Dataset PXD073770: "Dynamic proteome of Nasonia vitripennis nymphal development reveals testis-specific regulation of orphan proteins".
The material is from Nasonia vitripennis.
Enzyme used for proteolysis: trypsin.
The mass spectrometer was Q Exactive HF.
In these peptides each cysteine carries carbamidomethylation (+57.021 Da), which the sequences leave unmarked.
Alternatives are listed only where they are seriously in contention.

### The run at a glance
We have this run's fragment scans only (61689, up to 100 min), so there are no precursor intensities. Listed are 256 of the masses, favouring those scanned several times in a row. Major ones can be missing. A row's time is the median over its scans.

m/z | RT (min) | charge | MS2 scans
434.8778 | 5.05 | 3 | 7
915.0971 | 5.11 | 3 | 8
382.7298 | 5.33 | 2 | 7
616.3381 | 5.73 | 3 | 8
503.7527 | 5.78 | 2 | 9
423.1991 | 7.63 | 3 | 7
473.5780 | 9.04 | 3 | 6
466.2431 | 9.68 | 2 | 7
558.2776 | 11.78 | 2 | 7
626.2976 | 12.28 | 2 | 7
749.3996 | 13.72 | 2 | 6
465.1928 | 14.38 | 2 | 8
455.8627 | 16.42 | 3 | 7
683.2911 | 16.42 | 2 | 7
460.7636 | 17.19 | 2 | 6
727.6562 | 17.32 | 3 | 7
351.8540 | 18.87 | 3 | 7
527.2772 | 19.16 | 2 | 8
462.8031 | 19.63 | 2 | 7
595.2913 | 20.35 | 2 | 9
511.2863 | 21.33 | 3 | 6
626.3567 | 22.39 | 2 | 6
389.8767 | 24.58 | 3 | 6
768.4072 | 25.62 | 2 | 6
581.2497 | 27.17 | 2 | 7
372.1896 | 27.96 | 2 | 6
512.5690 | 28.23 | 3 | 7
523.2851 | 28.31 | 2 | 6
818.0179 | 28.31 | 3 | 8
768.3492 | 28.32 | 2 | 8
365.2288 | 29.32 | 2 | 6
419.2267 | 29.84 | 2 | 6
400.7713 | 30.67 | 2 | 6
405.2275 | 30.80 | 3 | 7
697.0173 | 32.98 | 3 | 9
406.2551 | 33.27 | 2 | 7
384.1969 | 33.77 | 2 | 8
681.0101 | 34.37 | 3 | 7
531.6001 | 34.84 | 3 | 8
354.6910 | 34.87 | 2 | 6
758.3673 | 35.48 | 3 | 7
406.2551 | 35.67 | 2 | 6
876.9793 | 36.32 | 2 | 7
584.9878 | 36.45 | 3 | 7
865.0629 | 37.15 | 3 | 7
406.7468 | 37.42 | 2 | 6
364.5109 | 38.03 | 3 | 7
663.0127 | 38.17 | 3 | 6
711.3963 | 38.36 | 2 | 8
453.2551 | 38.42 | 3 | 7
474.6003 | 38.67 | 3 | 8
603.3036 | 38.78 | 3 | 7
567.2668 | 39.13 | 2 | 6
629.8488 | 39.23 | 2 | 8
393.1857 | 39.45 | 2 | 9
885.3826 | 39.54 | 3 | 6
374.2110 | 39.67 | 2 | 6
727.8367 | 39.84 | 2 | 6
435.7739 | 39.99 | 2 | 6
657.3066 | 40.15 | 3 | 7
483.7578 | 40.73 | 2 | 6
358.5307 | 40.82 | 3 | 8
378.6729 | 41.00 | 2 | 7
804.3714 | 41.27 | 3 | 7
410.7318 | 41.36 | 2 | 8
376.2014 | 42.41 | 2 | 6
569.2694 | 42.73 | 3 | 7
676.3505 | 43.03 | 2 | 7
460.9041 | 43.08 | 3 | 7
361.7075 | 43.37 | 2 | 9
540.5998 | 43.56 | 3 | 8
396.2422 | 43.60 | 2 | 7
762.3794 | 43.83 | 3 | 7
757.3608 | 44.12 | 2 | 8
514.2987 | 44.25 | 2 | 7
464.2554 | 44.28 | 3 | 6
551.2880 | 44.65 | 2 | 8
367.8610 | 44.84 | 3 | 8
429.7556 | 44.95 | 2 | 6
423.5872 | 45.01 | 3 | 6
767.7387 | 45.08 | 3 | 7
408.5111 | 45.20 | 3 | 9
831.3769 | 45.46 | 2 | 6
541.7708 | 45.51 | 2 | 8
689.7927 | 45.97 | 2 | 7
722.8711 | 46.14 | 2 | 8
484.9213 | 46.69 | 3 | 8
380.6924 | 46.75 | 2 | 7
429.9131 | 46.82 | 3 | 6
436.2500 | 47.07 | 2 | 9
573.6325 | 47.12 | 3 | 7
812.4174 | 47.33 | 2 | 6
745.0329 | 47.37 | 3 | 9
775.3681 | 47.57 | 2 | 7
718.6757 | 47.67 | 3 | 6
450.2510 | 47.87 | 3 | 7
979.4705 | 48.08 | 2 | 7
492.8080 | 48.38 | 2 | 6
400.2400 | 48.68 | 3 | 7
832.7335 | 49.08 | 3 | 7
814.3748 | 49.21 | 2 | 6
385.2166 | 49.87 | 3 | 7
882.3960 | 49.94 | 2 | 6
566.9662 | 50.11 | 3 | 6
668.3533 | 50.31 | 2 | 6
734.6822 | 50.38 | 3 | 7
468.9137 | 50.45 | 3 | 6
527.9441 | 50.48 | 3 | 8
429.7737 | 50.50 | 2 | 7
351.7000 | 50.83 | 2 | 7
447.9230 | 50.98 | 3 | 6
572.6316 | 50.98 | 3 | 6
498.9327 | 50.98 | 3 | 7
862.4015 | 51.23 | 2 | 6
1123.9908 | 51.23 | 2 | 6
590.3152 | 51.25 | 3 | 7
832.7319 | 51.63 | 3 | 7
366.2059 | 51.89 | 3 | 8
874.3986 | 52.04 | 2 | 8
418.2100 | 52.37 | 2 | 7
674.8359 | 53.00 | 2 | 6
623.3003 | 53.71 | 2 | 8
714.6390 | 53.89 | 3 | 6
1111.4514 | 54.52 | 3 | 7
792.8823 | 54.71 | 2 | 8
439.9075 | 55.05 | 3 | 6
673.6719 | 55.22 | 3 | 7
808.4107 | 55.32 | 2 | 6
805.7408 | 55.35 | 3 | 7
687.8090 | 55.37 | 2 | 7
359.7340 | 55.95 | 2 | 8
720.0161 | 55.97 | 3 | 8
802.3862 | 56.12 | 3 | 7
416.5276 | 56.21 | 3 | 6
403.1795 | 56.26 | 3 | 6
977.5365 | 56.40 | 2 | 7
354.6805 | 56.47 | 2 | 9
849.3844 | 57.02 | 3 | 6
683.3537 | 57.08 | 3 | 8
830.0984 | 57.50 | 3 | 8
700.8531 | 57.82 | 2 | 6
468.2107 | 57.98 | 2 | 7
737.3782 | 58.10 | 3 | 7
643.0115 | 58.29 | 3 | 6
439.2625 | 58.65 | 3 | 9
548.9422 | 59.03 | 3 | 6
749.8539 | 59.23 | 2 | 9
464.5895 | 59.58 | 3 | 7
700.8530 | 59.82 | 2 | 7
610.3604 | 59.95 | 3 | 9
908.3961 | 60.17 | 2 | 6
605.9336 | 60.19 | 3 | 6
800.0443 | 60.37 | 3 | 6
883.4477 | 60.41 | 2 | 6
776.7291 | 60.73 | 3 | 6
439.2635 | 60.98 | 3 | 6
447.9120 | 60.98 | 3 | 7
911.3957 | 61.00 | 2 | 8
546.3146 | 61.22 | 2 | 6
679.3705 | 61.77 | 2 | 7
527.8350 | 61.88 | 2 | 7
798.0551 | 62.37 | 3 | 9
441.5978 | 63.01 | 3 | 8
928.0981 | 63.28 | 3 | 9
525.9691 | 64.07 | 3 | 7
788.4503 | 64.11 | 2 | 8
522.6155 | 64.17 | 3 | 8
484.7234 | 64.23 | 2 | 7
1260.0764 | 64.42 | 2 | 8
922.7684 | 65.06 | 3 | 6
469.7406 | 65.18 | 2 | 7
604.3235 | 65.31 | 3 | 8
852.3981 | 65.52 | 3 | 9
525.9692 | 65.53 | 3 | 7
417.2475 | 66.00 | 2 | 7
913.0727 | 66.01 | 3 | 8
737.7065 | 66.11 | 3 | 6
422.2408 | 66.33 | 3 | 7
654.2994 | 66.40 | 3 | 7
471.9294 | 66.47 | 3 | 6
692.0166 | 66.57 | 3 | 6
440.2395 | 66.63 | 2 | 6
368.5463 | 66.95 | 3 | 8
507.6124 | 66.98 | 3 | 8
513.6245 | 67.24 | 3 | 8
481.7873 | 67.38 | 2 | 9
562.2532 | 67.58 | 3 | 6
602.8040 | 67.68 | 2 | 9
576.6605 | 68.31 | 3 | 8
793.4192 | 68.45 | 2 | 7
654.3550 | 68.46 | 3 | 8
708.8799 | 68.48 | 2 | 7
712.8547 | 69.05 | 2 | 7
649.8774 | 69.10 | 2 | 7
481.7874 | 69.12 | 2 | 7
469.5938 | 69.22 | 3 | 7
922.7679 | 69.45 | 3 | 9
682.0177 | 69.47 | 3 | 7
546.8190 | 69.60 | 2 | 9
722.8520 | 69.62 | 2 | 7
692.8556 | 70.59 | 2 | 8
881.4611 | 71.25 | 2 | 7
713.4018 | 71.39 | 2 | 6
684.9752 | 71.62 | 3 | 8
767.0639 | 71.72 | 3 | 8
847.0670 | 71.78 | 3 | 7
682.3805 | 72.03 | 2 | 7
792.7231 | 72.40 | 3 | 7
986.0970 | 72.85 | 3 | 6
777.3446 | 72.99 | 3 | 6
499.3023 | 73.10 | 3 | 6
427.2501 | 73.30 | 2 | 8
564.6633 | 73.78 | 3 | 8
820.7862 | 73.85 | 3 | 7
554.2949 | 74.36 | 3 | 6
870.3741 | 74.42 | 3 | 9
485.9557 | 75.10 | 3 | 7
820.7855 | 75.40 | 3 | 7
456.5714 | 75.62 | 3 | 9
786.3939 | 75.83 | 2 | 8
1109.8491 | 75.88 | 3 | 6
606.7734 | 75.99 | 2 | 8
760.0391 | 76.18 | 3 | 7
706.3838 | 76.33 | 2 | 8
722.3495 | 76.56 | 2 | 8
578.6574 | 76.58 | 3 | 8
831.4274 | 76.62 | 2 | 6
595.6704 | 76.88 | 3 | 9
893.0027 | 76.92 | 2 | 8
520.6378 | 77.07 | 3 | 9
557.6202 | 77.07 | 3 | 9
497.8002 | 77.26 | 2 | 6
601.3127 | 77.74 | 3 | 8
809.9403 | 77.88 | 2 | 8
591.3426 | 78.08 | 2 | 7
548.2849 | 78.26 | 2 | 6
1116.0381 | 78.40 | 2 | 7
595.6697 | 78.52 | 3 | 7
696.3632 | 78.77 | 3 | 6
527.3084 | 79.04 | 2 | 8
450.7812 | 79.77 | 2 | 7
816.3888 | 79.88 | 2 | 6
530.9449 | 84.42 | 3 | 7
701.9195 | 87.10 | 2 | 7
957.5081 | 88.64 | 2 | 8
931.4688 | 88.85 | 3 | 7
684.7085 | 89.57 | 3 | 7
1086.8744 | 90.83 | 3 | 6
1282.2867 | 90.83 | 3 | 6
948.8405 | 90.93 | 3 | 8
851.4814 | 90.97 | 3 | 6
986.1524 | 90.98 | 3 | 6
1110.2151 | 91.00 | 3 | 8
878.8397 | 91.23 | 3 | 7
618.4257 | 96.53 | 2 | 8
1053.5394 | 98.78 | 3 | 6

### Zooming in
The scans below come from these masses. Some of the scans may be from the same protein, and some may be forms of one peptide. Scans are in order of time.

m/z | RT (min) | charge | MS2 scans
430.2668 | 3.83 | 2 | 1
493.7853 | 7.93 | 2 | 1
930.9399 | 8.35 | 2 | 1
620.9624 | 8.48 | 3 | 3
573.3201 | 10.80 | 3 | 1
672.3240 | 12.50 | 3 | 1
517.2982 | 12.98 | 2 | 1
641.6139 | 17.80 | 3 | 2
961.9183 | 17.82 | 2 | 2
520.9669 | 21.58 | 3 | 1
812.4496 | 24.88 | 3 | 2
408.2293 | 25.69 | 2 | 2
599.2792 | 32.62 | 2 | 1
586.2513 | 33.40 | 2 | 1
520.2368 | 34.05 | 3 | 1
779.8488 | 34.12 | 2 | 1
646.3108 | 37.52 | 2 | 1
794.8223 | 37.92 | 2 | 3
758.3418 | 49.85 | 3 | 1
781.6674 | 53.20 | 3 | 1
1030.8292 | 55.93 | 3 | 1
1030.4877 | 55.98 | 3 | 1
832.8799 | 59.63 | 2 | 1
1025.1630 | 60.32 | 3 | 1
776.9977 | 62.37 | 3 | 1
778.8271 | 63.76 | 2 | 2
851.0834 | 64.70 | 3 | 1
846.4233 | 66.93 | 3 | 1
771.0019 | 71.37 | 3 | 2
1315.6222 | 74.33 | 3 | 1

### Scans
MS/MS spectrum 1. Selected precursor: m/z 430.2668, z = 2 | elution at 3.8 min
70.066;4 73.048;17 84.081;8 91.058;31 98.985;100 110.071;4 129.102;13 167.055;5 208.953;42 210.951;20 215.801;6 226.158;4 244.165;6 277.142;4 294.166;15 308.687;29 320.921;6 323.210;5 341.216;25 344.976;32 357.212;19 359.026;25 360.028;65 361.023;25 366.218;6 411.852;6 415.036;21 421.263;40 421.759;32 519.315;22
Annotated peaks: 70.066 (imm. P), 84.081 (imm. K-NH3), 110.071 (imm. H), 129.102 (y1-H2O), 244.165 (y2), 277.142 (b2-NH3), 294.166 (b2), 308.687 (b5(2+)), 341.216 (y3), 357.212 (b6(2+)), 421.263 (precursor-H2O(2+)), 519.315 (b4)
Best candidate: HRPKPPK
Estimated probability: 95%
Source protein: PPM-type phosphatase domain-containing protein (A0A7M7G8C3)

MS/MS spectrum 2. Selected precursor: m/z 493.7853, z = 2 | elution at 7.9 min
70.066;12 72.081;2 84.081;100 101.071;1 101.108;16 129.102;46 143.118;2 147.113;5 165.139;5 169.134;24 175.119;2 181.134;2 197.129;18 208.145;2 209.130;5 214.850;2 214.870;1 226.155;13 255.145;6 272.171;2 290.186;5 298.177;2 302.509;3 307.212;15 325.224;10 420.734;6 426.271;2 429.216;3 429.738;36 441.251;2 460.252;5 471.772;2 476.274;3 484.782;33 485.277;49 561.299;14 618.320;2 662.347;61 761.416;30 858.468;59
Annotated peaks: 70.066 (imm. P), 72.081 (imm. V), 84.081 (imm. K-NH3), 101.108 (a1), 169.134 (int PV-CO), 175.119 (y1), 197.129 (int PV), 208.145 (b2-H2O), 209.130 (b2-NH3), 226.155 (b2), 255.145 (y2-NH3), 272.171 (y2), 298.177 (int PVT), 307.212 (b3-H2O), 325.224 (b3), 420.734 (y8-H2O(2+)), 426.271 (b4), 429.738 (y8(2+)), 460.252 (y4), 484.782 (precursor-H2O(2+)), 485.277 (precursor-NH3(2+)), 561.299 (y5), 662.347 (y6), 761.416 (y7), 858.468 (y8)
Best candidate: KPVTTSTPR
Estimated probability: 99%
Source protein: PPM-type phosphatase domain-containing protein (A0A7M7G8C3)

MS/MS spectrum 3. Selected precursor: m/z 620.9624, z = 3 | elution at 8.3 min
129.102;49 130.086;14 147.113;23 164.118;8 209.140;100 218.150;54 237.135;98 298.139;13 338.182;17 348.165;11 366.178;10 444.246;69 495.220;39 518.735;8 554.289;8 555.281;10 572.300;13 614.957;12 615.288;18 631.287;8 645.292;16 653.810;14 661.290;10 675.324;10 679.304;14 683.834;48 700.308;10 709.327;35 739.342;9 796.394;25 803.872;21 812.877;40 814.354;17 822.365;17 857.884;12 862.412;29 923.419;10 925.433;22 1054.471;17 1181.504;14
Annotated peaks: 129.102 (y1-H2O), 130.086 (y1-NH3), 147.113 (y1), 209.140 (a2), 218.150 (y2), 237.135 (b2), 298.139 (int PEA), 338.182 (a3), 348.165 (b3-H2O), 366.178 (b3), 444.246 (y4), 495.220 (b4), 518.735 (y9-H2O(2+)), 554.289 (y5-H2O), 555.281 (y5-NH3), 572.300 (y5), 614.957 (precursor-H2O(3+)), 615.288 (precursor-NH3(3+)), 645.292 (b11(2+)), 661.290 (b6-H2O), 675.324 (y12-NH3(2+)), 679.304 (b6), 683.834 (y12(2+)), 700.308 (b12-H2O(2+)), 709.327 (b12(2+)), 739.342 (y13-H2O(2+)), 796.394 (y7), 803.872 (y14-H2O(2+)), 812.877 (y14(2+)), 822.365 (b14(2+)), 857.884 (b15(2+)), 862.412 (y15(2+)), 925.433 (y8), 1054.471 (y9)
Best candidate: HVEEPSKEESHQPEAK
Estimated probability: 99%
Source protein: PPM-type phosphatase domain-containing protein (A0A7M7G8C3)

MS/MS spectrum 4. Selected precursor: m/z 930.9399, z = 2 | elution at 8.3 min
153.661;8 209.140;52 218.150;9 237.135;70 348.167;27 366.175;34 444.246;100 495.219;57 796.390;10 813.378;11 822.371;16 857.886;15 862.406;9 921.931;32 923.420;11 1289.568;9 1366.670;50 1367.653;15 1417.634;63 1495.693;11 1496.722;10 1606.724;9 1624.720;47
The same neutral mass as scan 3, at another charge and at about the same time. The peaks in common include scan 3's b3, b4, b14(2+), b15(2+), y2, y4, y7 and y15(2+).
Annotated peaks: 209.140 (a2), 218.150 (y2), 237.135 (b2), 348.167 (b3-H2O), 366.175 (b3), 444.246 (y4), 495.219 (b4), 796.390 (y7), 813.378 (b14-H2O(2+)), 822.371 (b14(2+)), 857.886 (b15(2+)), 862.406 (y15(2+)), 921.931 (precursor-H2O(2+)), 1289.568 (b11), 1366.670 (y12), 1417.634 (b12), 1495.693 (y13), 1606.724 (y14-H2O), 1624.720 (y14)
Best candidate: HVEEPSKEESHQPEAK
Estimated probability: 99%
Source protein: PPM-type phosphatase domain-containing protein (A0A7M7G8C3)

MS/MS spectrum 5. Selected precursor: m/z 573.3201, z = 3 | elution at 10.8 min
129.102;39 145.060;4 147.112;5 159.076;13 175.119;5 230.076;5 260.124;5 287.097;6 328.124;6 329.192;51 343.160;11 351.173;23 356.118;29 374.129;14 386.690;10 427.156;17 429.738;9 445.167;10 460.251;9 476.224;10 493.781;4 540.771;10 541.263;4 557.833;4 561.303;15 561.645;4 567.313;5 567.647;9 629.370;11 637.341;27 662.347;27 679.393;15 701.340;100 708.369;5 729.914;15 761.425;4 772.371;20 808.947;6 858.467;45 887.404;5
Relative to scan 2, this peptide measures about 731.38 Da heavier. Shared peaks include that scan's y1, y4, y5, y6, y7, y8 and y8(2+).
Annotated peaks: 159.076 (b2), 175.119 (y1), 260.124 (b3), 343.160 (b4-H2O), 429.738 (y8(2+)), 460.251 (y4), 493.781 (y9(2+)), 557.833 (y10(2+)), 561.303 (y5), 567.313 (precursor-H2O(3+)), 567.647 (precursor-NH3(3+)), 662.347 (y6), 679.393 (y13(2+)), 729.914 (y14(2+)), 761.425 (y7), 808.947 (y16(2+)), 858.467 (y8)
Best candidate: TGTTTAAKKPVTTSTPR
Estimated probability: 99%
Source protein: PPM-type phosphatase domain-containing protein (A0A7M7G8C3)
Likely also present: SGGGDAPQM(ox)PGR, charge 2, m/z 573.25; its peaks: 145.060 (b2), 329.192 (y3), 374.129 (b5), 445.167 (b6), 476.224 (y4), 701.340 (y6), 772.371 (y7), 887.404 (y8)

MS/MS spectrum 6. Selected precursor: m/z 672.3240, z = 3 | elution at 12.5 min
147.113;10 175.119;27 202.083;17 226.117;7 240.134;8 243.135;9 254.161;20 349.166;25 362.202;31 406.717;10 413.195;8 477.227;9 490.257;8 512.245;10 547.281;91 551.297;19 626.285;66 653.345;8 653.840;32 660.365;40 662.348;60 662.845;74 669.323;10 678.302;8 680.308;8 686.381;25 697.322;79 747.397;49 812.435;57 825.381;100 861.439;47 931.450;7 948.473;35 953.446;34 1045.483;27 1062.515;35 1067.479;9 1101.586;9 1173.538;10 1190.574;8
Annotated peaks: 147.113 (y1), 202.083 (int NS), 254.161 (b2), 349.166 (b6(2+)), 362.202 (y3), 413.195 (b7(2+)), 477.227 (b8(2+)), 490.257 (y4), 512.245 (b4), 547.281 (y5), 626.285 (b5), 660.365 (y6), 678.302 (b12(2+)), 697.322 (b6), 747.397 (y7), 825.381 (b7), 861.439 (y8), 931.450 (y9-NH3), 948.473 (y9), 953.446 (b8), 1045.483 (y10-NH3), 1062.515 (y10), 1067.479 (b9), 1173.538 (y11-NH3), 1190.574 (y11)
Best candidate: RPEENAQQNSNSLGQSQK
Estimated probability: 99%
Source protein: PPM-type phosphatase domain-containing protein (A0A7M7G8C3)

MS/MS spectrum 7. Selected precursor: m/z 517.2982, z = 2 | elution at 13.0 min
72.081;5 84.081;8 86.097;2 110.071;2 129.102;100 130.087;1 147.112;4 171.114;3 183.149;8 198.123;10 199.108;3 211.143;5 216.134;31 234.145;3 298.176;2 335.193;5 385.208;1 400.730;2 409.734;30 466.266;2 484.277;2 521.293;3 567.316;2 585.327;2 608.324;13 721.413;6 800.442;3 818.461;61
Annotated peaks: 72.081 (imm. V), 84.081 (imm. K-NH3), 86.097 (imm. L/I), 129.102 (y1-H2O), 130.087 (y1-NH3), 147.112 (y1), 183.149 (int PL-CO), 198.123 (b2-H2O), 199.108 (b2-NH3), 211.143 (int PL), 216.134 (b2), 234.145 (y2), 298.176 (int PLS), 335.193 (y3), 385.208 (int PLSS), 400.730 (b8(2+)), 409.734 (y8(2+)), 484.277 (int PLSSV), 521.293 (y5), 585.327 (int PLSSVT), 608.324 (y6), 721.413 (y7), 818.461 (y8)
Best candidate: SKPLSSVTSK
Estimated probability: 99%
Source protein: PPM-type phosphatase domain-containing protein (A0A7M7G8C3)

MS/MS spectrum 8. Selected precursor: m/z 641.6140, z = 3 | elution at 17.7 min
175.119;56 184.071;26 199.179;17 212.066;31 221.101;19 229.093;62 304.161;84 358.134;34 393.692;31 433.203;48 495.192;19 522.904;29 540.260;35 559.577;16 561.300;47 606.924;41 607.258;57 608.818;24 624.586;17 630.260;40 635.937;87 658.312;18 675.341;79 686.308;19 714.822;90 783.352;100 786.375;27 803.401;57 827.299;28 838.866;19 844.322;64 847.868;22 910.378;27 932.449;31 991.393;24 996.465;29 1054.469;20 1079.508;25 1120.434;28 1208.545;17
Annotated peaks: 175.119 (y1), 212.066 (b2-NH3), 229.093 (b2), 304.161 (y2), 358.134 (b3), 393.692 (y6-NH3(2+)), 433.203 (y3), 495.192 (b4), 540.260 (y8(2+)), 561.300 (y4), 635.937 (precursor-NH3(3+)), 658.312 (y5-NH3), 675.341 (y5), 686.308 (y10(2+)), 714.822 (y11(2+)), 783.352 (y12(2+)), 786.375 (y6-NH3), 803.401 (y6), 827.299 (b7-NH3), 838.866 (y13-H2O(2+)), 844.322 (b7), 847.868 (y13(2+)), 932.449 (y7), 991.393 (b8), 1079.508 (y8), 1120.434 (b9), 1208.545 (y9)
Best candidate: NNEHGYEFEQNKEER
Estimated probability: 99%
Source protein: PPM-type phosphatase domain-containing protein (A0A7M7G8C3)

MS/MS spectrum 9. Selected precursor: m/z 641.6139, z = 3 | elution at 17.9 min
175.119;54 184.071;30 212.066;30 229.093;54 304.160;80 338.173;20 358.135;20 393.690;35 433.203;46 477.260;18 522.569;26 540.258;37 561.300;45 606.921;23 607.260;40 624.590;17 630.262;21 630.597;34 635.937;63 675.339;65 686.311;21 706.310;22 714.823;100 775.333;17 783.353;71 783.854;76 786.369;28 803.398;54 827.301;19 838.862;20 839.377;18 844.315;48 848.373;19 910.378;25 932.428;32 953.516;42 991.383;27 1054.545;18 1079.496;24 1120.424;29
The same precursor as scan 8 and at about the same time. Recurring here: scan 8's y4, y5, y6, y8, y8(2+), y10(2+), y11(2+) and y12(2+).
Annotated peaks: 175.119 (y1), 212.066 (b2-NH3), 229.093 (b2), 304.160 (y2), 338.173 (y5(2+)), 358.135 (b3), 393.690 (y6-NH3(2+)), 433.203 (y3), 522.569 (y12(3+)), 540.258 (y8(2+)), 561.300 (y4), 635.937 (precursor-NH3(3+)), 675.339 (y5), 686.311 (y10(2+)), 706.310 (y11-NH3(2+)), 714.823 (y11(2+)), 783.353 (y12(2+)), 783.854 (y12(2+) M+1), 786.369 (y6-NH3), 803.398 (y6), 827.301 (b7-NH3), 838.862 (y13-H2O(2+)), 844.315 (b7), 991.383 (b8), 1079.496 (y8), 1120.424 (b9)
Best candidate: NNEHGYEFEQNKEER
Estimated probability: 99%
Source protein: PPM-type phosphatase domain-containing protein (A0A7M7G8C3)

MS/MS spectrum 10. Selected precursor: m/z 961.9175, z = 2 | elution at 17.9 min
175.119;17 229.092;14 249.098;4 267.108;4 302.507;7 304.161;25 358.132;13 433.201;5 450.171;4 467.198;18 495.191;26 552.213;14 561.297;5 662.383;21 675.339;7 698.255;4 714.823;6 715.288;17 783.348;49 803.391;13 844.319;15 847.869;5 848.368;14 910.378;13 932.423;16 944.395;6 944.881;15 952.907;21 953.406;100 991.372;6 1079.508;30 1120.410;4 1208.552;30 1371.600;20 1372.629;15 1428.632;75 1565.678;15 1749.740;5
Same neutral mass as scan 8, in a different charge state and at about the same time. The peaks in common include that scan's y4, y5, y6, y8, y9, y11(2+), y12(2+) and y13(2+).
Annotated peaks: 175.119 (y1), 229.092 (b2), 249.098 (int EH-H2O), 267.108 (int EH), 304.161 (y2), 358.132 (b3), 433.201 (y3), 467.198 (a4), 495.191 (b4), 552.213 (b5), 561.297 (y4), 675.339 (y5), 698.255 (b6-NH3), 714.823 (y11(2+)), 783.348 (y12(2+)), 803.391 (y6), 844.319 (b7), 847.869 (y13(2+)), 952.907 (precursor-H2O(2+)), 953.406 (precursor-NH3(2+)), 991.372 (b8), 1079.508 (y8), 1208.552 (y9), 1371.600 (y10), 1428.632 (y11), 1565.678 (y12)
Best candidate: NNEHGYEFEQNKEER
Estimated probability: 99%
Source protein: PPM-type phosphatase domain-containing protein (A0A7M7G8C3)

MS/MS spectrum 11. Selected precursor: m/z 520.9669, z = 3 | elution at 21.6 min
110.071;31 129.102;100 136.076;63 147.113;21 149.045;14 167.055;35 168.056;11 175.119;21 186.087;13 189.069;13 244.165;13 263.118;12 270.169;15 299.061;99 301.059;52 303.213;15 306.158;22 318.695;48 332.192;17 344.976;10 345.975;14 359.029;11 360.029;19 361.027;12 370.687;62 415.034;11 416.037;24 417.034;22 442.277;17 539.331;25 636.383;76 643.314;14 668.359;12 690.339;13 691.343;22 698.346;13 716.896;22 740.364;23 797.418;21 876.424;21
Annotated peaks: 175.119 (y1), 270.169 (y5(2+)), 318.695 (y6(2+)), 442.277 (y4), 539.331 (y5), 636.383 (y6), 698.346 (b7), 716.896 (y14(2+)), 797.418 (b8)
Best candidate: KPTANGEVKPPPIGR
Estimated probability: 99%
Source protein: PPM-type phosphatase domain-containing protein (A0A7M7G8C3)

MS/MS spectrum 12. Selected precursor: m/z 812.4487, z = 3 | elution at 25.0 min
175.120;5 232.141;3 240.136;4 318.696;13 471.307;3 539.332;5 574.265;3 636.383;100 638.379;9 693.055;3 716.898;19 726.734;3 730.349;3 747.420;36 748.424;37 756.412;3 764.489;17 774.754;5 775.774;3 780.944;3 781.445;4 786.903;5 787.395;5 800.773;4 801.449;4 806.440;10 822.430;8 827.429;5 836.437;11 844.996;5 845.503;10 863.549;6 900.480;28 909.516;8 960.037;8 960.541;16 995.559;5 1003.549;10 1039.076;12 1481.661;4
Relative to scan 11, the neutral mass is about 874.45 Da heavier. Shared peaks include that scan's y1, y5, y6, y6(2+) and y14(2+).
Annotated peaks: 175.120 (y1), 232.141 (y2), 240.136 (b3-H2O), 318.696 (y6(2+)), 539.332 (y5), 636.383 (y6), 716.898 (y14(2+)), 726.734 (y21(3+)), 774.754 (y23(3+)), 780.944 (y15(2+)), 781.445 (y15(2+) M+1), 786.903 (b16(2+)), 806.440 (precursor-H2O(3+)), 827.429 (b17-H2O(2+)), 836.437 (b17(2+)), 844.996 (y16(2+)), 863.549 (y8), 900.480 (b18(2+)), 909.516 (y17(2+)), 960.037 (y18(2+)), 960.541 (y18(2+) M+1), 995.559 (y19(2+)), 1003.549 (b10), 1039.076 (y20(2+))
Best candidate: IGSTSATEKKPTANGEVKPPPIGR
Estimated probability: 99%
Source protein: PPM-type phosphatase domain-containing protein (A0A7M7G8C3)

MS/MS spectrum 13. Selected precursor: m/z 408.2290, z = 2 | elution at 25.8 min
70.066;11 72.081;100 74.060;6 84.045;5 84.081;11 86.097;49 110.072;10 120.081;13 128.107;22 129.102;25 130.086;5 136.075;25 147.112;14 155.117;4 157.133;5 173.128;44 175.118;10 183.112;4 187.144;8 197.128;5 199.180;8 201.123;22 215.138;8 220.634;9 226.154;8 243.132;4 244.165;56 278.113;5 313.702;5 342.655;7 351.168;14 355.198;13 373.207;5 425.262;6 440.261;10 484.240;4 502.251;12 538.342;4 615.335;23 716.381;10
Annotated peaks: 70.066 (imm. P), 72.081 (imm. V), 74.060 (imm. T), 84.045 (imm. E-H2O), 84.081 (imm. K-NH3), 86.097 (imm. L/I), 129.102 (y1-H2O), 130.086 (y1-NH3), 147.112 (y1), 173.128 (a2), 183.112 (b2-H2O), 187.144 (int TL-CO), 197.128 (int TL-H2O), 201.123 (b2), 215.138 (int TL), 226.154 (y2-H2O), 243.132 (int LE), 244.165 (y2), 355.198 (y3-H2O), 373.207 (y3), 484.240 (y4-H2O), 502.251 (y4), 615.335 (y5), 716.381 (y6)
Best candidate: VTLEEPK
Estimated probability: 99%
Source protein: PPM-type phosphatase domain-containing protein (A0A7M7G8C3)

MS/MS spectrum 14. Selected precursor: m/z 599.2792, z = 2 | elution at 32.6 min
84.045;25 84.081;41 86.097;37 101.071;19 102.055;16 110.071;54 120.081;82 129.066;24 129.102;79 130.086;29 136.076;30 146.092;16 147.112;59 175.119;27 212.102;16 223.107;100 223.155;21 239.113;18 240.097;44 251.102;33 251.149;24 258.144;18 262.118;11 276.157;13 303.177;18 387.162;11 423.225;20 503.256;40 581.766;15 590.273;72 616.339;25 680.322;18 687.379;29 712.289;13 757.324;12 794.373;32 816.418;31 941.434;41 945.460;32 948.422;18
Annotated peaks: 84.045 (imm. E-H2O), 84.081 (imm. K-NH3), 101.071 (a1), 102.055 (imm. E), 120.081 (imm. F), 129.102 (y1-H2O), 130.086 (y1-NH3), 147.112 (y1), 239.113 (b2-H2O), 240.097 (b2-NH3), 258.144 (y2-H2O), 276.157 (y2), 387.162 (b3-NH3), 423.225 (y3), 590.273 (precursor-H2O(2+)), 680.322 (y5), 757.324 (b6-H2O), 794.373 (y6), 941.434 (y7)
Best candidate: QQFNEQFEK
Estimated probability: 99%
Source protein: PPM-type phosphatase domain-containing protein (A0A7M7G8C3)

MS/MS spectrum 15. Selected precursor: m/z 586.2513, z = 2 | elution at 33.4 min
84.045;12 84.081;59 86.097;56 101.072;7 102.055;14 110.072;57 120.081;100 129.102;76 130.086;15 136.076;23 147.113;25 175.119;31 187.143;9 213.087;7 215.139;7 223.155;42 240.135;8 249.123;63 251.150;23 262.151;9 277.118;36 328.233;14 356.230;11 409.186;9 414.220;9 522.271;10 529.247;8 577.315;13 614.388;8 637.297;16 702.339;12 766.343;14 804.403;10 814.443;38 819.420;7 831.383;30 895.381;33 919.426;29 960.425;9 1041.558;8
Annotated peaks: 84.045 (imm. E-H2O), 86.097 (imm. L/I), 102.055 (imm. E), 120.081 (imm. F), 175.119 (y1), 249.123 (a2), 262.151 (y2), 277.118 (b2), 409.186 (y3), 522.271 (y4), 637.297 (y5), 702.339 (y6-CH4SO), 766.343 (y6), 831.383 (y7-CH4SO), 895.381 (y7), 960.425 (y8-CH4SO)
Best candidate: FEEEDLM(ox)SR
Estimated probability: 99%
Source protein: PPM-type phosphatase domain-containing protein (A0A7M7G8C3)

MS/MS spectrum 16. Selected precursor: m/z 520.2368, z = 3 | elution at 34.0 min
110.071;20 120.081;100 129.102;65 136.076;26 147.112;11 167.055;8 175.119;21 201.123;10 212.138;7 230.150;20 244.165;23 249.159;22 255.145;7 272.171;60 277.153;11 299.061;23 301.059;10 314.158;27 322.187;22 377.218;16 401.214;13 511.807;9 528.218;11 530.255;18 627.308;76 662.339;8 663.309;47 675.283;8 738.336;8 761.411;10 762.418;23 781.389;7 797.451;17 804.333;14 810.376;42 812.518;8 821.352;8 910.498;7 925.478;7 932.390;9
Annotated peaks: 110.071 (imm. H), 120.081 (imm. F), 175.119 (y1), 255.145 (y2-NH3), 272.171 (y2), 314.158 (y5(2+)), 401.214 (y3), 528.218 (b4), 530.255 (y4), 627.308 (y5), 675.283 (b5), 738.336 (y6-NH3), 804.333 (b6), 932.390 (b7)
Best candidate: FNEHFEQPEEPR
Estimated probability: 99%
Source protein: PPM-type phosphatase domain-containing protein (A0A7M7G8C3)

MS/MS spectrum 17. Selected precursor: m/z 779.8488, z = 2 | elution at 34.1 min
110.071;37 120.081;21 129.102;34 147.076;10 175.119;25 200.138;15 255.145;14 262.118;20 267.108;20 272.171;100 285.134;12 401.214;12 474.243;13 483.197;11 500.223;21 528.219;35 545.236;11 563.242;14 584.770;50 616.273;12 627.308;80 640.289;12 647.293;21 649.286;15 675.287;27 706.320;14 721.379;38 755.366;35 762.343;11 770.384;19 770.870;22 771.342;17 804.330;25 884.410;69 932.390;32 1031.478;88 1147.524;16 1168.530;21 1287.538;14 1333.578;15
The same neutral mass as scan 16, at another charge and at about the same time. Shared peaks include that scan's b4, b5, b6, b7, y1, y2, y3 and y5.
Annotated peaks: 110.071 (imm. H), 120.081 (imm. F), 175.119 (y1), 255.145 (y2-NH3), 262.118 (b2), 267.108 (int EH), 272.171 (y2), 285.134 (int HF), 401.214 (y3), 500.223 (a4), 528.219 (b4), 584.770 (y9(2+)), 627.308 (y5), 640.289 (y10-H2O(2+)), 647.293 (a5), 649.286 (y10(2+)), 675.287 (b5), 706.320 (y11(2+)), 755.366 (y6), 771.342 (precursor-NH3(2+)), 804.330 (b6), 884.410 (y7), 932.390 (b7), 1031.478 (y8), 1168.530 (y9)
Best candidate: FNEHFEQPEEPR
Estimated probability: 99%
Source protein: PPM-type phosphatase domain-containing protein (A0A7M7G8C3)

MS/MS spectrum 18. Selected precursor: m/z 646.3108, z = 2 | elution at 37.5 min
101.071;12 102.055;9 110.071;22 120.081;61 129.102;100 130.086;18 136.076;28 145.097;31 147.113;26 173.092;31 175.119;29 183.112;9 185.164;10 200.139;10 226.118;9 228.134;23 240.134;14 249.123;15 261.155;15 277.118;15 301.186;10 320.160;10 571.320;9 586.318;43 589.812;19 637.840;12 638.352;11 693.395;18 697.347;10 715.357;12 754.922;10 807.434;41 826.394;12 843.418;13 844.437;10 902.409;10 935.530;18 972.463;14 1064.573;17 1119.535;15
Annotated peaks: 101.071 (imm. Q), 102.055 (imm. E), 120.081 (imm. F), 129.102 (y1-H2O), 130.086 (y1-NH3), 145.097 (a2), 147.113 (y1), 173.092 (b2), 261.155 (y2), 320.160 (b3), 586.318 (y5), 697.347 (y6-H2O), 715.357 (y6), 826.394 (y7-NH3), 843.418 (y7), 972.463 (y8), 1119.535 (y9)
Best candidate: TAFEQEPDLNK
Estimated probability: 99%
Source protein: PPM-type phosphatase domain-containing protein (A0A7M7G8C3)
Likely also present: LNEKNYELLR, charge 2, m/z 646.35; its peaks: 175.119 (y1), 228.134 (b2), 693.395 (y5), 807.434 (y6), 935.530 (y7), 1064.573 (y8)

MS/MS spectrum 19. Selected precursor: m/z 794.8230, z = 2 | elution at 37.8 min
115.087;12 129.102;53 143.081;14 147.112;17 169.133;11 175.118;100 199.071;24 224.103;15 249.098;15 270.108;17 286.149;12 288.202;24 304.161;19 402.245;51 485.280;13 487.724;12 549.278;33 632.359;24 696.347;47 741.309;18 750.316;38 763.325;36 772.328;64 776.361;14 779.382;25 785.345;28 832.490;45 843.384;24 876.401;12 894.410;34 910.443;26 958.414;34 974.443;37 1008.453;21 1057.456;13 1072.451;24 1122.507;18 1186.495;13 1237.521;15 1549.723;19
Annotated peaks: 175.118 (y1), 199.071 (b2-H2O), 270.108 (b3-H2O), 288.202 (y2), 402.245 (y3), 485.280 (y4-CH4SO), 549.278 (y4), 696.347 (y5), 779.382 (y6-CH4SO), 843.384 (y6), 894.410 (y7-CH4SO), 958.414 (y7), 1008.453 (y8-CH4SO), 1072.451 (y8), 1186.495 (y9), 1237.521 (y10-CH4SO)
Best candidate: ESADNNDM(ox)FM(ox)NLR
Estimated probability: 99%
Source protein: PPM-type phosphatase domain-containing protein (A0A7M7G8C3)

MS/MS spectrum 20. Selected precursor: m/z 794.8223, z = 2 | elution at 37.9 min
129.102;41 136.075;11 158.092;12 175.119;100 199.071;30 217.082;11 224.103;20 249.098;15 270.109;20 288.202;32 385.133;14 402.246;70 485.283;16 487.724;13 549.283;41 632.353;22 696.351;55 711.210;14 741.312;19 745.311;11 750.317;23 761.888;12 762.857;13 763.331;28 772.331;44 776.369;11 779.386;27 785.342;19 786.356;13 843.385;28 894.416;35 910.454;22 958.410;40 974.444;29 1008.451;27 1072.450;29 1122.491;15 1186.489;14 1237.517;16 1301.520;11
The same precursor as scan 19 and at about the same time. Recurring here: scan 19's y2, y3, y4, y5, y6, y7, y8 and y9.
Annotated peaks: 158.092 (y1-NH3), 175.119 (y1), 199.071 (b2-H2O), 217.082 (b2), 270.109 (b3-H2O), 288.202 (y2), 385.133 (b4-H2O), 402.246 (y3), 485.283 (y4-CH4SO), 549.283 (y4), 632.353 (y5-CH4SO), 696.351 (y5), 779.386 (y6-CH4SO), 843.385 (y6), 894.416 (y7-CH4SO), 958.410 (y7), 1008.451 (y8-CH4SO), 1072.450 (y8), 1122.491 (y9-CH4SO), 1186.489 (y9), 1237.517 (y10-CH4SO), 1301.520 (y10)
Best candidate: ESADNNDM(ox)FM(ox)NLR
Estimated probability: 99%
Source protein: PPM-type phosphatase domain-containing protein (A0A7M7G8C3)

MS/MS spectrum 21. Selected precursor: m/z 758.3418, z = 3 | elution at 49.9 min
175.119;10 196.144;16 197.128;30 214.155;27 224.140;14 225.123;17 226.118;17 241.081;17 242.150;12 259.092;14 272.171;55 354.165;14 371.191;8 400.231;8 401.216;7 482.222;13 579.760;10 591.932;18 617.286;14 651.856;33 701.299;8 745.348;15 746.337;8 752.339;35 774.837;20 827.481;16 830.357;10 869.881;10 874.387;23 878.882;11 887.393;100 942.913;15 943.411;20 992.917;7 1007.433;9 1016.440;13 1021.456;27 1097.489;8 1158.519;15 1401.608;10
Annotated peaks: 175.119 (y1), 214.155 (a2), 224.140 (b2-H2O), 225.123 (b2-NH3), 226.118 (int PQ), 241.081 (int EE-H2O), 242.150 (b2), 259.092 (int EE), 272.171 (y2), 354.165 (b3-NH3), 371.191 (b3), 401.216 (y3), 482.222 (b4-H2O), 579.760 (y9(2+)), 617.286 (y5), 701.299 (y11(2+)), 745.348 (y6), 752.339 (precursor-H2O(3+)), 774.837 (y12(2+)), 830.357 (y13-NH3(2+)), 874.387 (y7), 878.882 (y14-NH3(2+)), 887.393 (y14(2+)), 942.913 (y15-H2O(2+)), 943.411 (y15-NH3(2+)), 992.917 (b16-NH3(2+)), 1007.433 (y16-H2O(2+)), 1016.440 (y16(2+)), 1021.456 (y8), 1097.489 (b9-H2O), 1158.519 (y9), 1401.608 (y11)
Best candidate: QLEEPQFNEHFEQSEEPR
Estimated probability: 99%
Source protein: PPM-type phosphatase domain-containing protein (A0A7M7G8C3)

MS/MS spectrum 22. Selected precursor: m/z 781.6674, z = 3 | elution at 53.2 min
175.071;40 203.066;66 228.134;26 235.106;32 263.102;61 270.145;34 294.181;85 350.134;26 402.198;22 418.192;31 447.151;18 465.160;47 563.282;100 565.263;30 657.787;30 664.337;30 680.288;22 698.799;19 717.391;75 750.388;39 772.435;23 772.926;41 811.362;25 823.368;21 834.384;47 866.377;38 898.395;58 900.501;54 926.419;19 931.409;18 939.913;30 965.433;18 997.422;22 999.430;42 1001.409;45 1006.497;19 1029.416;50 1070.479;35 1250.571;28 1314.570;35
Annotated peaks: 175.071 (a2), 203.066 (b2), 235.106 (int FS), 263.102 (int DF), 294.181 (y2), 350.134 (b3), 418.192 (int SSKD), 447.151 (b4-H2O), 465.160 (b4), 563.282 (y5), 657.787 (y12(2+)), 811.362 (y7), 834.384 (y16-CH4SO(2+)), 866.377 (y16(2+)), 898.395 (y8), 931.409 (y17-NH3(2+)), 939.913 (y17(2+)), 965.433 (y18-CH4SO(2+)), 997.422 (y18(2+)), 1029.416 (b9), 1070.479 (y10), 1250.571 (y12-CH4SO), 1314.570 (y12)
Best candidate: SDFDFSSKDPM(ox)ATSM(ox)TPGDFK
Estimated probability: 99%
Source protein: PPM-type phosphatase domain-containing protein (A0A7M7G8C3)

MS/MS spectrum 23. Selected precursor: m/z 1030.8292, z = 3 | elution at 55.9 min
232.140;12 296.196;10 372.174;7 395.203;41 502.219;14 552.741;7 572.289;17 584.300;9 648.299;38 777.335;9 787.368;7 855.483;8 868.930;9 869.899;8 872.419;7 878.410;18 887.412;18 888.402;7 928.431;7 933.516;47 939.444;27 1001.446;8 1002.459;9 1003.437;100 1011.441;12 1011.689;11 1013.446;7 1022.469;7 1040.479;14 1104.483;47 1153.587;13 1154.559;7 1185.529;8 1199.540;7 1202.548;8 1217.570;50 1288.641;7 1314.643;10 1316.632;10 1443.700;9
Annotated peaks: 296.196 (b3-H2O), 372.174 (int LEE), 502.219 (y8(2+)), 552.741 (y9(2+)), 572.289 (b5), 584.300 (b10(2+)), 648.299 (y5), 777.335 (y6), 878.410 (b15-H2O(2+)), 887.412 (b15(2+)), 888.402 (y15(2+)), 928.431 (b16-NH3(2+)), 1003.437 (y8), 1040.479 (y9-CH4SO), 1104.483 (y9), 1199.540 (y10-H2O), 1202.548 (y20-NH3(2+)), 1217.570 (y10), 1314.643 (b11), 1316.632 (y11), 1443.700 (b12)
Best candidate: VTLEEPKQQNFEENSVLTPEEPEM(ox)QK picked at isotope +1
Estimated probability: 90%
Source protein: PPM-type phosphatase domain-containing protein (A0A7M7G8C3)

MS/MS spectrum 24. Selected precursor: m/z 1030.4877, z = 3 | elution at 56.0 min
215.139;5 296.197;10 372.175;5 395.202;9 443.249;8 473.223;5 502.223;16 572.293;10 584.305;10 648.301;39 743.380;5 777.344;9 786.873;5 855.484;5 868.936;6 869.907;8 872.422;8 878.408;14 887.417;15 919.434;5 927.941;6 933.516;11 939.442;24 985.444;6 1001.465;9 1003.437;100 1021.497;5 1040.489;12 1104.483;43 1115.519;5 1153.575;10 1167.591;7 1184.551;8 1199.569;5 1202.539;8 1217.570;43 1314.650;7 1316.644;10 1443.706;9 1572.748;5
Annotated peaks: 215.139 (int TL), 296.197 (b3-H2O), 372.175 (int LEE), 443.249 (b4), 473.223 (int TLEE), 502.223 (y8(2+)), 572.293 (b5), 584.305 (b10(2+)), 648.301 (y5), 743.380 (int PKQQNF), 777.344 (y6), 786.873 (b13(2+)), 878.408 (b15-H2O(2+)), 887.417 (b15(2+)), 927.941 (b16-H2O(2+)), 939.442 (y8-CH4SO), 1003.437 (y8), 1040.489 (y9-CH4SO), 1104.483 (y9), 1153.575 (y10-CH4SO), 1167.591 (b10), 1199.569 (y10-H2O), 1202.539 (y20-NH3(2+)), 1217.570 (y10), 1316.644 (y11), 1443.706 (b12), 1572.748 (b13)
Best candidate: VTLEEPKQQNFEENSVLTPEEPEM(ox)QK
Estimated probability: 90%
Source protein: PPM-type phosphatase domain-containing protein (A0A7M7G8C3)

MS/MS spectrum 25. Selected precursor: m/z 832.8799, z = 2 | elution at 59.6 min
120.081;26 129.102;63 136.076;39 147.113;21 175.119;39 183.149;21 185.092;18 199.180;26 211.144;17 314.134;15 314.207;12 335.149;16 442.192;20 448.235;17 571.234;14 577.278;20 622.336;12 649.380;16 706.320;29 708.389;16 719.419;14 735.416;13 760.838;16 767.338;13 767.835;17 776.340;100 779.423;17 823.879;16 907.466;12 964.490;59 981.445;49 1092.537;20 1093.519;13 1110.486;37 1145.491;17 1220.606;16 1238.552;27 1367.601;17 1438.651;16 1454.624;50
Annotated peaks: 120.081 (imm. F), 175.119 (y1), 183.149 (a2), 185.092 (int PS), 211.144 (b2), 314.134 (int PSE), 335.149 (y2), 442.192 (int PSEQ), 448.235 (y3), 571.234 (int PSEQE), 577.278 (y4), 706.320 (y5), 767.338 (y12-H2O(2+)), 767.835 (y12-NH3(2+)), 776.340 (y12(2+)), 823.879 (precursor-H2O(2+)), 981.445 (y7), 1110.486 (y8), 1238.552 (y9), 1367.601 (y10), 1454.624 (y11)
Best candidate: IPSEQEFQEEICR
Estimated probability: 99%
Source protein: PPM-type phosphatase domain-containing protein (A0A7M7G8C3)
Likely also present: IISMQQGGDLGQVYR, charge 2, m/z 832.93; its peaks: 314.207 (b3), 622.336 (y5), 735.416 (y6), 907.466 (y8), 964.490 (y9), 1092.537 (y10), 1220.606 (y11)

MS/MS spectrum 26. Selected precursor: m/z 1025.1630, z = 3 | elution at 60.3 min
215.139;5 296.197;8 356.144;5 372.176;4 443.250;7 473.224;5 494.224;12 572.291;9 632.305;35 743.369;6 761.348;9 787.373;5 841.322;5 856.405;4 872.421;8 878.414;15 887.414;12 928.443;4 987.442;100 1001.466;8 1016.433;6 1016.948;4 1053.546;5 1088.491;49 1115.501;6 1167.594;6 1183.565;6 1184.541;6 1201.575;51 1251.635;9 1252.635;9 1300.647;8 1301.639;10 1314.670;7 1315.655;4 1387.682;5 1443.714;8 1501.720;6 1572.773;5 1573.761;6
Against scan 24, the neutral mass is about 15.97 Da lighter. Shared peaks include scan 24's b4, b5, b10, b12 and b15(2+). Moved by the same mass, divided by the ion's charge: scan 24's y8 to 987.442, y8(2+) to 494.224, y9 to 1088.491, y10 to 1201.575, y11 to 1300.647.
Annotated peaks: 215.139 (int TL), 296.197 (b3-H2O), 356.144 (int EEP), 372.176 (y6-H2O(2+)), 443.250 (b4), 473.224 (int TLEE), 494.224 (y8(2+)), 572.291 (b5), 632.305 (y5), 761.348 (y6), 878.414 (b15-H2O(2+)), 887.414 (b15(2+)), 928.443 (b16-NH3(2+)), 987.442 (y8), 1053.546 (b9), 1088.491 (y9), 1167.594 (b10), 1183.565 (y10-H2O), 1184.541 (y10-NH3), 1201.575 (y10), 1300.647 (y11), 1314.670 (b11), 1387.682 (y12), 1443.714 (b12), 1501.720 (y13)
Best candidate: VTLEEPKQQNFEENSVLTPEEPEMQK
Estimated probability: 99%
Source protein: PPM-type phosphatase domain-containing protein (A0A7M7G8C3)

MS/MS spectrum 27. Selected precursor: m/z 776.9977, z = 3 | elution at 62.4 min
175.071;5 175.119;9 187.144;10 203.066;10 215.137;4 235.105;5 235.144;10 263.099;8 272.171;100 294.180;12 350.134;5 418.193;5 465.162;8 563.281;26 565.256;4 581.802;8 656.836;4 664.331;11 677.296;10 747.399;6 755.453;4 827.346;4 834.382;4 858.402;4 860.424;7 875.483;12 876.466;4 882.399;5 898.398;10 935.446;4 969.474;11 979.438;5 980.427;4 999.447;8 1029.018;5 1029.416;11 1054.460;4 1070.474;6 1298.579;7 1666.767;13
Annotated peaks: 175.071 (a2), 203.066 (b2), 294.180 (y2), 350.134 (b3), 418.193 (int SSKD), 465.162 (b4), 563.281 (y5), 664.331 (y6), 898.398 (y8), 935.446 (y9-CH4SO), 980.427 (y18-H2O(2+)), 999.447 (y9), 1029.416 (b9), 1054.460 (y19-NH3(2+)), 1070.474 (y10), 1298.579 (y12)
Best candidate: SDFDFSSKDPMATSM(ox)TPGDFK picked at isotope +2
Estimated probability: 99%
Source protein: PPM-type phosphatase domain-containing protein (A0A7M7G8C3)

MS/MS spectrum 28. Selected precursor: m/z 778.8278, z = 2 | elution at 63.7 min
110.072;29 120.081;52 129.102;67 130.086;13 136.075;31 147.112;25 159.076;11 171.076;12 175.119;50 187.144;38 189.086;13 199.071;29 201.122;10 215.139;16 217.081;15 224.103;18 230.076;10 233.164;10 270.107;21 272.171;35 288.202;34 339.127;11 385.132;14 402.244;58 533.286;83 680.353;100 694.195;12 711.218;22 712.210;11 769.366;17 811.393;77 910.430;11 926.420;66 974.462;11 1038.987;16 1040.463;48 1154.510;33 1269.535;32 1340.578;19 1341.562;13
Compared with scan 20, the neutral mass is about 31.99 Da lighter. The peaks in common include that scan's b2, y1, y2 and y3. Moved by the same mass: scan 20's y6 to 811.393, y7 to 926.420, y8 to 1040.463, y9 to 1154.510, y10 to 1269.535.
Annotated peaks: 120.081 (imm. F), 159.076 (int SA), 175.119 (y1), 189.086 (a2), 199.071 (b2-H2O), 217.081 (b2), 230.076 (int DN), 270.107 (b3-H2O), 288.202 (y2), 385.132 (b4-H2O), 402.244 (y3), 533.286 (y4), 680.353 (y5), 811.393 (y6), 926.420 (y7), 1040.463 (y8), 1154.510 (y9), 1269.535 (y10), 1340.578 (y11)
Best candidate: ESADNNDMFMNLR
Estimated probability: 99%
Source protein: PPM-type phosphatase domain-containing protein (A0A7M7G8C3)

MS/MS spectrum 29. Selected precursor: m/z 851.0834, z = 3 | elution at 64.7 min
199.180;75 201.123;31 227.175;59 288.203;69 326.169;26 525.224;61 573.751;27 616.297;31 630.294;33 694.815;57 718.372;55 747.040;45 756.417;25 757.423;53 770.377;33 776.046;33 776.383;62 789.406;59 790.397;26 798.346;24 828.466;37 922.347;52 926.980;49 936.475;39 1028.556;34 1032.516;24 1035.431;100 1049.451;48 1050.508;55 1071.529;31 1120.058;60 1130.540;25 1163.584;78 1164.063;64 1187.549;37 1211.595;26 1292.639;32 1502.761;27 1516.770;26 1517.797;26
Annotated peaks: 525.224 (b9(2+)), 573.751 (b10(2+)), 630.294 (b11(2+)), 694.815 (b12(2+)), 718.372 (y7), 789.406 (y8), 798.346 (b7), 936.475 (y9), 1032.516 (y10-H2O), 1049.451 (b9), 1050.508 (y10), 1163.584 (y11), 1292.639 (y12), 1502.761 (y14)
Best candidate: SVHDEVMHNPLELNFAGASVEQK
Estimated probability: 90%
Source protein: PPM-type phosphatase domain-containing protein (A0A7M7G8C3)

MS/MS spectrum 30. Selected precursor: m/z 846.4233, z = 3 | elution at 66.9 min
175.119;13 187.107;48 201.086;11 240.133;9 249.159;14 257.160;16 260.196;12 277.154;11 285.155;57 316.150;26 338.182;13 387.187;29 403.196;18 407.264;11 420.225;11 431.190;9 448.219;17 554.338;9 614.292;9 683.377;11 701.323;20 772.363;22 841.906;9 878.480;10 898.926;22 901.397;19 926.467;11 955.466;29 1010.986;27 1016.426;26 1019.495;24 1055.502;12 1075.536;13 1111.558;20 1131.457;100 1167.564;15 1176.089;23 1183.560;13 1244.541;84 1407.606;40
Annotated peaks: 187.107 (b2), 260.196 (y2), 316.150 (b3), 387.187 (b4), 407.264 (y3), 554.338 (y4), 683.377 (y5), 898.926 (y14(2+)), 926.467 (y7), 955.466 (y15(2+)), 1010.986 (y16-NH3(2+)), 1019.495 (y16(2+)), 1055.502 (y8), 1111.558 (y18(2+)), 1167.564 (y19-NH3(2+)), 1176.089 (y19(2+)), 1183.560 (y9)
Best candidate: SVEALQLDQNQKQEQDEFFIK
Estimated probability: 99%
Source protein: PPM-type phosphatase domain-containing protein (A0A7M7G8C3)
Likely also present: GNLYIDDEASFEYR, charge 2, m/z 846.38; its peaks: 175.119 (y1), 285.155 (b3), 338.182 (y2), 448.219 (b4), 614.292 (y4), 701.323 (y5), 772.363 (y6), 1016.426 (y8), 1131.457 (y9), 1244.541 (y10), 1407.606 (y11)

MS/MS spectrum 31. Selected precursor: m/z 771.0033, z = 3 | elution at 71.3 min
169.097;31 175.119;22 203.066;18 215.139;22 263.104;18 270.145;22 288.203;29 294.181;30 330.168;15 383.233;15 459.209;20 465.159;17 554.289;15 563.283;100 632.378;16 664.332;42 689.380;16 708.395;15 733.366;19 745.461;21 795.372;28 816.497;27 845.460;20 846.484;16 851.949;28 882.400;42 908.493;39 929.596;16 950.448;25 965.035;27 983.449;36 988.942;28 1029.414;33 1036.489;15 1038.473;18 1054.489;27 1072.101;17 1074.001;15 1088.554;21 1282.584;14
Relative to scan 22, the neutral mass is about 31.99 Da lighter. The peaks in common include scan 22's b2, b4, b9, y2 and y5. Shifted by that mass: scan 22's y12 to 1282.584.
Annotated peaks: 203.066 (b2), 263.104 (int DF), 294.181 (y2), 465.159 (b4), 563.283 (y5), 664.332 (y6), 795.372 (y7), 882.400 (y8), 983.449 (y9), 1029.414 (b9), 1036.489 (y10-H2O), 1054.489 (y10), 1282.584 (y12)
Best candidate: SDFDFSSKDPMATSMTPGDFK
Estimated probability: 99%
Source protein: PPM-type phosphatase domain-containing protein (A0A7M7G8C3)

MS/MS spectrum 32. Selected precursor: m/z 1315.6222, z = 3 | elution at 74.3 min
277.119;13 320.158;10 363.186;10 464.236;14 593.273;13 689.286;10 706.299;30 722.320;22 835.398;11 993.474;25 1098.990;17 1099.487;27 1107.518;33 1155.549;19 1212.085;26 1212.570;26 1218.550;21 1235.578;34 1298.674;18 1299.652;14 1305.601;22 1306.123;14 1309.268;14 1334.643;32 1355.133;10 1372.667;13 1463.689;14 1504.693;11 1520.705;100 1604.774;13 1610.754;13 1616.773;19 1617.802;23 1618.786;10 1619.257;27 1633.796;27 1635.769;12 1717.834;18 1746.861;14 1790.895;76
Annotated peaks: 277.119 (int FE), 320.158 (b3), 363.186 (y3), 464.236 (y4), 593.273 (y5), 689.286 (b6-NH3), 706.299 (b6), 722.320 (y6), 835.398 (y7), 993.474 (y9), 1098.990 (b19(2+)), 1099.487 (b19(2+) M+1), 1107.518 (y10), 1155.549 (b20(2+)), 1212.085 (b21(2+)), 1218.550 (y11-NH3), 1235.578 (y11), 1309.268 (precursor-NH3(3+)), 1334.643 (y12), 1372.667 (b12), 1463.689 (y13), 1504.693 (y27-NH3(2+)), 1520.705 (y14), 1610.754 (y29-NH3(2+)), 1616.773 (y15-NH3), 1619.257 (y29(2+)), 1633.796 (y15), 1746.861 (y16)
Best candidate: TAFEQEPDLNKVHDLNDDDLIGEVQNGTIEETSEK picked at isotope +2
Estimated probability: 45%
Alternatives: TAFEQEPDLNKVHDLN(deam)DDDLIGEVQNGTIEETSEK picked at isotope +1, probability 25%; TAFEQEPDLN(deam)KVHDLNDDDLIGEVQNGTIEETSEK picked at isotope +1, probability 15%
A deamidated peptide is hard to tell from a heavier isotope of the unmodified one.
Source protein: PPM-type phosphatase domain-containing protein (A0A7M7G8C3)

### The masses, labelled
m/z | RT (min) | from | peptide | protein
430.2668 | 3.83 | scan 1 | HRPKPPK | PPM-type phosphatase domain-containing protein (A0A7M7G8C3)
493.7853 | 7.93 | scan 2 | KPVTTSTPR | PPM-type phosphatase domain-containing protein (A0A7M7G8C3)
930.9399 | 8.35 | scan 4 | HVEEPSKEESHQPEAK | PPM-type phosphatase domain-containing protein (A0A7M7G8C3)
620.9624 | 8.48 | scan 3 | HVEEPSKEESHQPEAK | PPM-type phosphatase domain-containing protein (A0A7M7G8C3)
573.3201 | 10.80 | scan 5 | TGTTTAAKKPVTTSTPR | PPM-type phosphatase domain-containing protein (A0A7M7G8C3)
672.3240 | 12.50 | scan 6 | RPEENAQQNSNSLGQSQK | PPM-type phosphatase domain-containing protein (A0A7M7G8C3)
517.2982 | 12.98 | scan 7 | SKPLSSVTSK | PPM-type phosphatase domain-containing protein (A0A7M7G8C3)
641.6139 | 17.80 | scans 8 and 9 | NNEHGYEFEQNKEER | PPM-type phosphatase domain-containing protein (A0A7M7G8C3)
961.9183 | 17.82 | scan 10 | NNEHGYEFEQNKEER | PPM-type phosphatase domain-containing protein (A0A7M7G8C3)
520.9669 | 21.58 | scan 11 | KPTANGEVKPPPIGR | PPM-type phosphatase domain-containing protein (A0A7M7G8C3)
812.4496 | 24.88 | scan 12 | IGSTSATEKKPTANGEVKPPPIGR | PPM-type phosphatase domain-containing protein (A0A7M7G8C3)
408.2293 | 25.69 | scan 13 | VTLEEPK | PPM-type phosphatase domain-containing protein (A0A7M7G8C3)
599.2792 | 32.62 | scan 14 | QQFNEQFEK | PPM-type phosphatase domain-containing protein (A0A7M7G8C3)
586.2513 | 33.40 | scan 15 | FEEEDLM(ox)SR | PPM-type phosphatase domain-containing protein (A0A7M7G8C3)
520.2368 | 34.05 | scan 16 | FNEHFEQPEEPR | PPM-type phosphatase domain-containing protein (A0A7M7G8C3)
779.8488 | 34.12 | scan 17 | FNEHFEQPEEPR | PPM-type phosphatase domain-containing protein (A0A7M7G8C3)
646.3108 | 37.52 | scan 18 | TAFEQEPDLNK | PPM-type phosphatase domain-containing protein (A0A7M7G8C3)
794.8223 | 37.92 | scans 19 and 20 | ESADNNDM(ox)FM(ox)NLR | PPM-type phosphatase domain-containing protein (A0A7M7G8C3)
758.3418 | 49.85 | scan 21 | QLEEPQFNEHFEQSEEPR | PPM-type phosphatase domain-containing protein (A0A7M7G8C3)
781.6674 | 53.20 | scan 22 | SDFDFSSKDPM(ox)ATSM(ox)TPGDFK | PPM-type phosphatase domain-containing protein (A0A7M7G8C3)
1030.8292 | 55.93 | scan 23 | VTLEEPKQQNFEENSVLTPEEPEM(ox)QK picked at isotope +1 | PPM-type phosphatase domain-containing protein (A0A7M7G8C3)
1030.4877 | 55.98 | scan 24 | VTLEEPKQQNFEENSVLTPEEPEM(ox)QK | PPM-type phosphatase domain-containing protein (A0A7M7G8C3)
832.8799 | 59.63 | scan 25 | IPSEQEFQEEICR | PPM-type phosphatase domain-containing protein (A0A7M7G8C3)
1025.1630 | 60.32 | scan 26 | VTLEEPKQQNFEENSVLTPEEPEMQK | PPM-type phosphatase domain-containing protein (A0A7M7G8C3)
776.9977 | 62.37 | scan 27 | SDFDFSSKDPMATSM(ox)TPGDFK picked at isotope +2 | PPM-type phosphatase domain-containing protein (A0A7M7G8C3)
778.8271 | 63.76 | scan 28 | ESADNNDMFMNLR | PPM-type phosphatase domain-containing protein (A0A7M7G8C3)
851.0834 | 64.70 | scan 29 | SVHDEVMHNPLELNFAGASVEQK | PPM-type phosphatase domain-containing protein (A0A7M7G8C3)
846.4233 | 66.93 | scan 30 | SVEALQLDQNQKQEQDEFFIK | PPM-type phosphatase domain-containing protein (A0A7M7G8C3)
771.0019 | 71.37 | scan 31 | SDFDFSSKDPMATSMTPGDFK | PPM-type phosphatase domain-containing protein (A0A7M7G8C3)
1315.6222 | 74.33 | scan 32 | TAFEQEPDLNKVHDLNDDDLIGEVQNGTIEETSEK picked at isotope +2 (uncertain) | PPM-type phosphatase domain-containing protein (A0A7M7G8C3)

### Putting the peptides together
- Scans 1, 2, 3, 4, 5, 6, 7, 8, 9, 10, 11, 12, 13, 14, 15, 16, 17, 18, 19, 20, 21, 22, 23, 24, 25, 26, 27, 28, 29, 30, 31 and 32: 22 peptides of PPM-type phosphatase domain-containing protein (A0A7M7G8C3). These scans cover residues 473-479, 575-592, 725-754, 879-903, 979-991, 1082-1137, 1178-1205, 1265-1313, 1333-1362, 1548-1564 and 1617-1650 of its 1906 residues.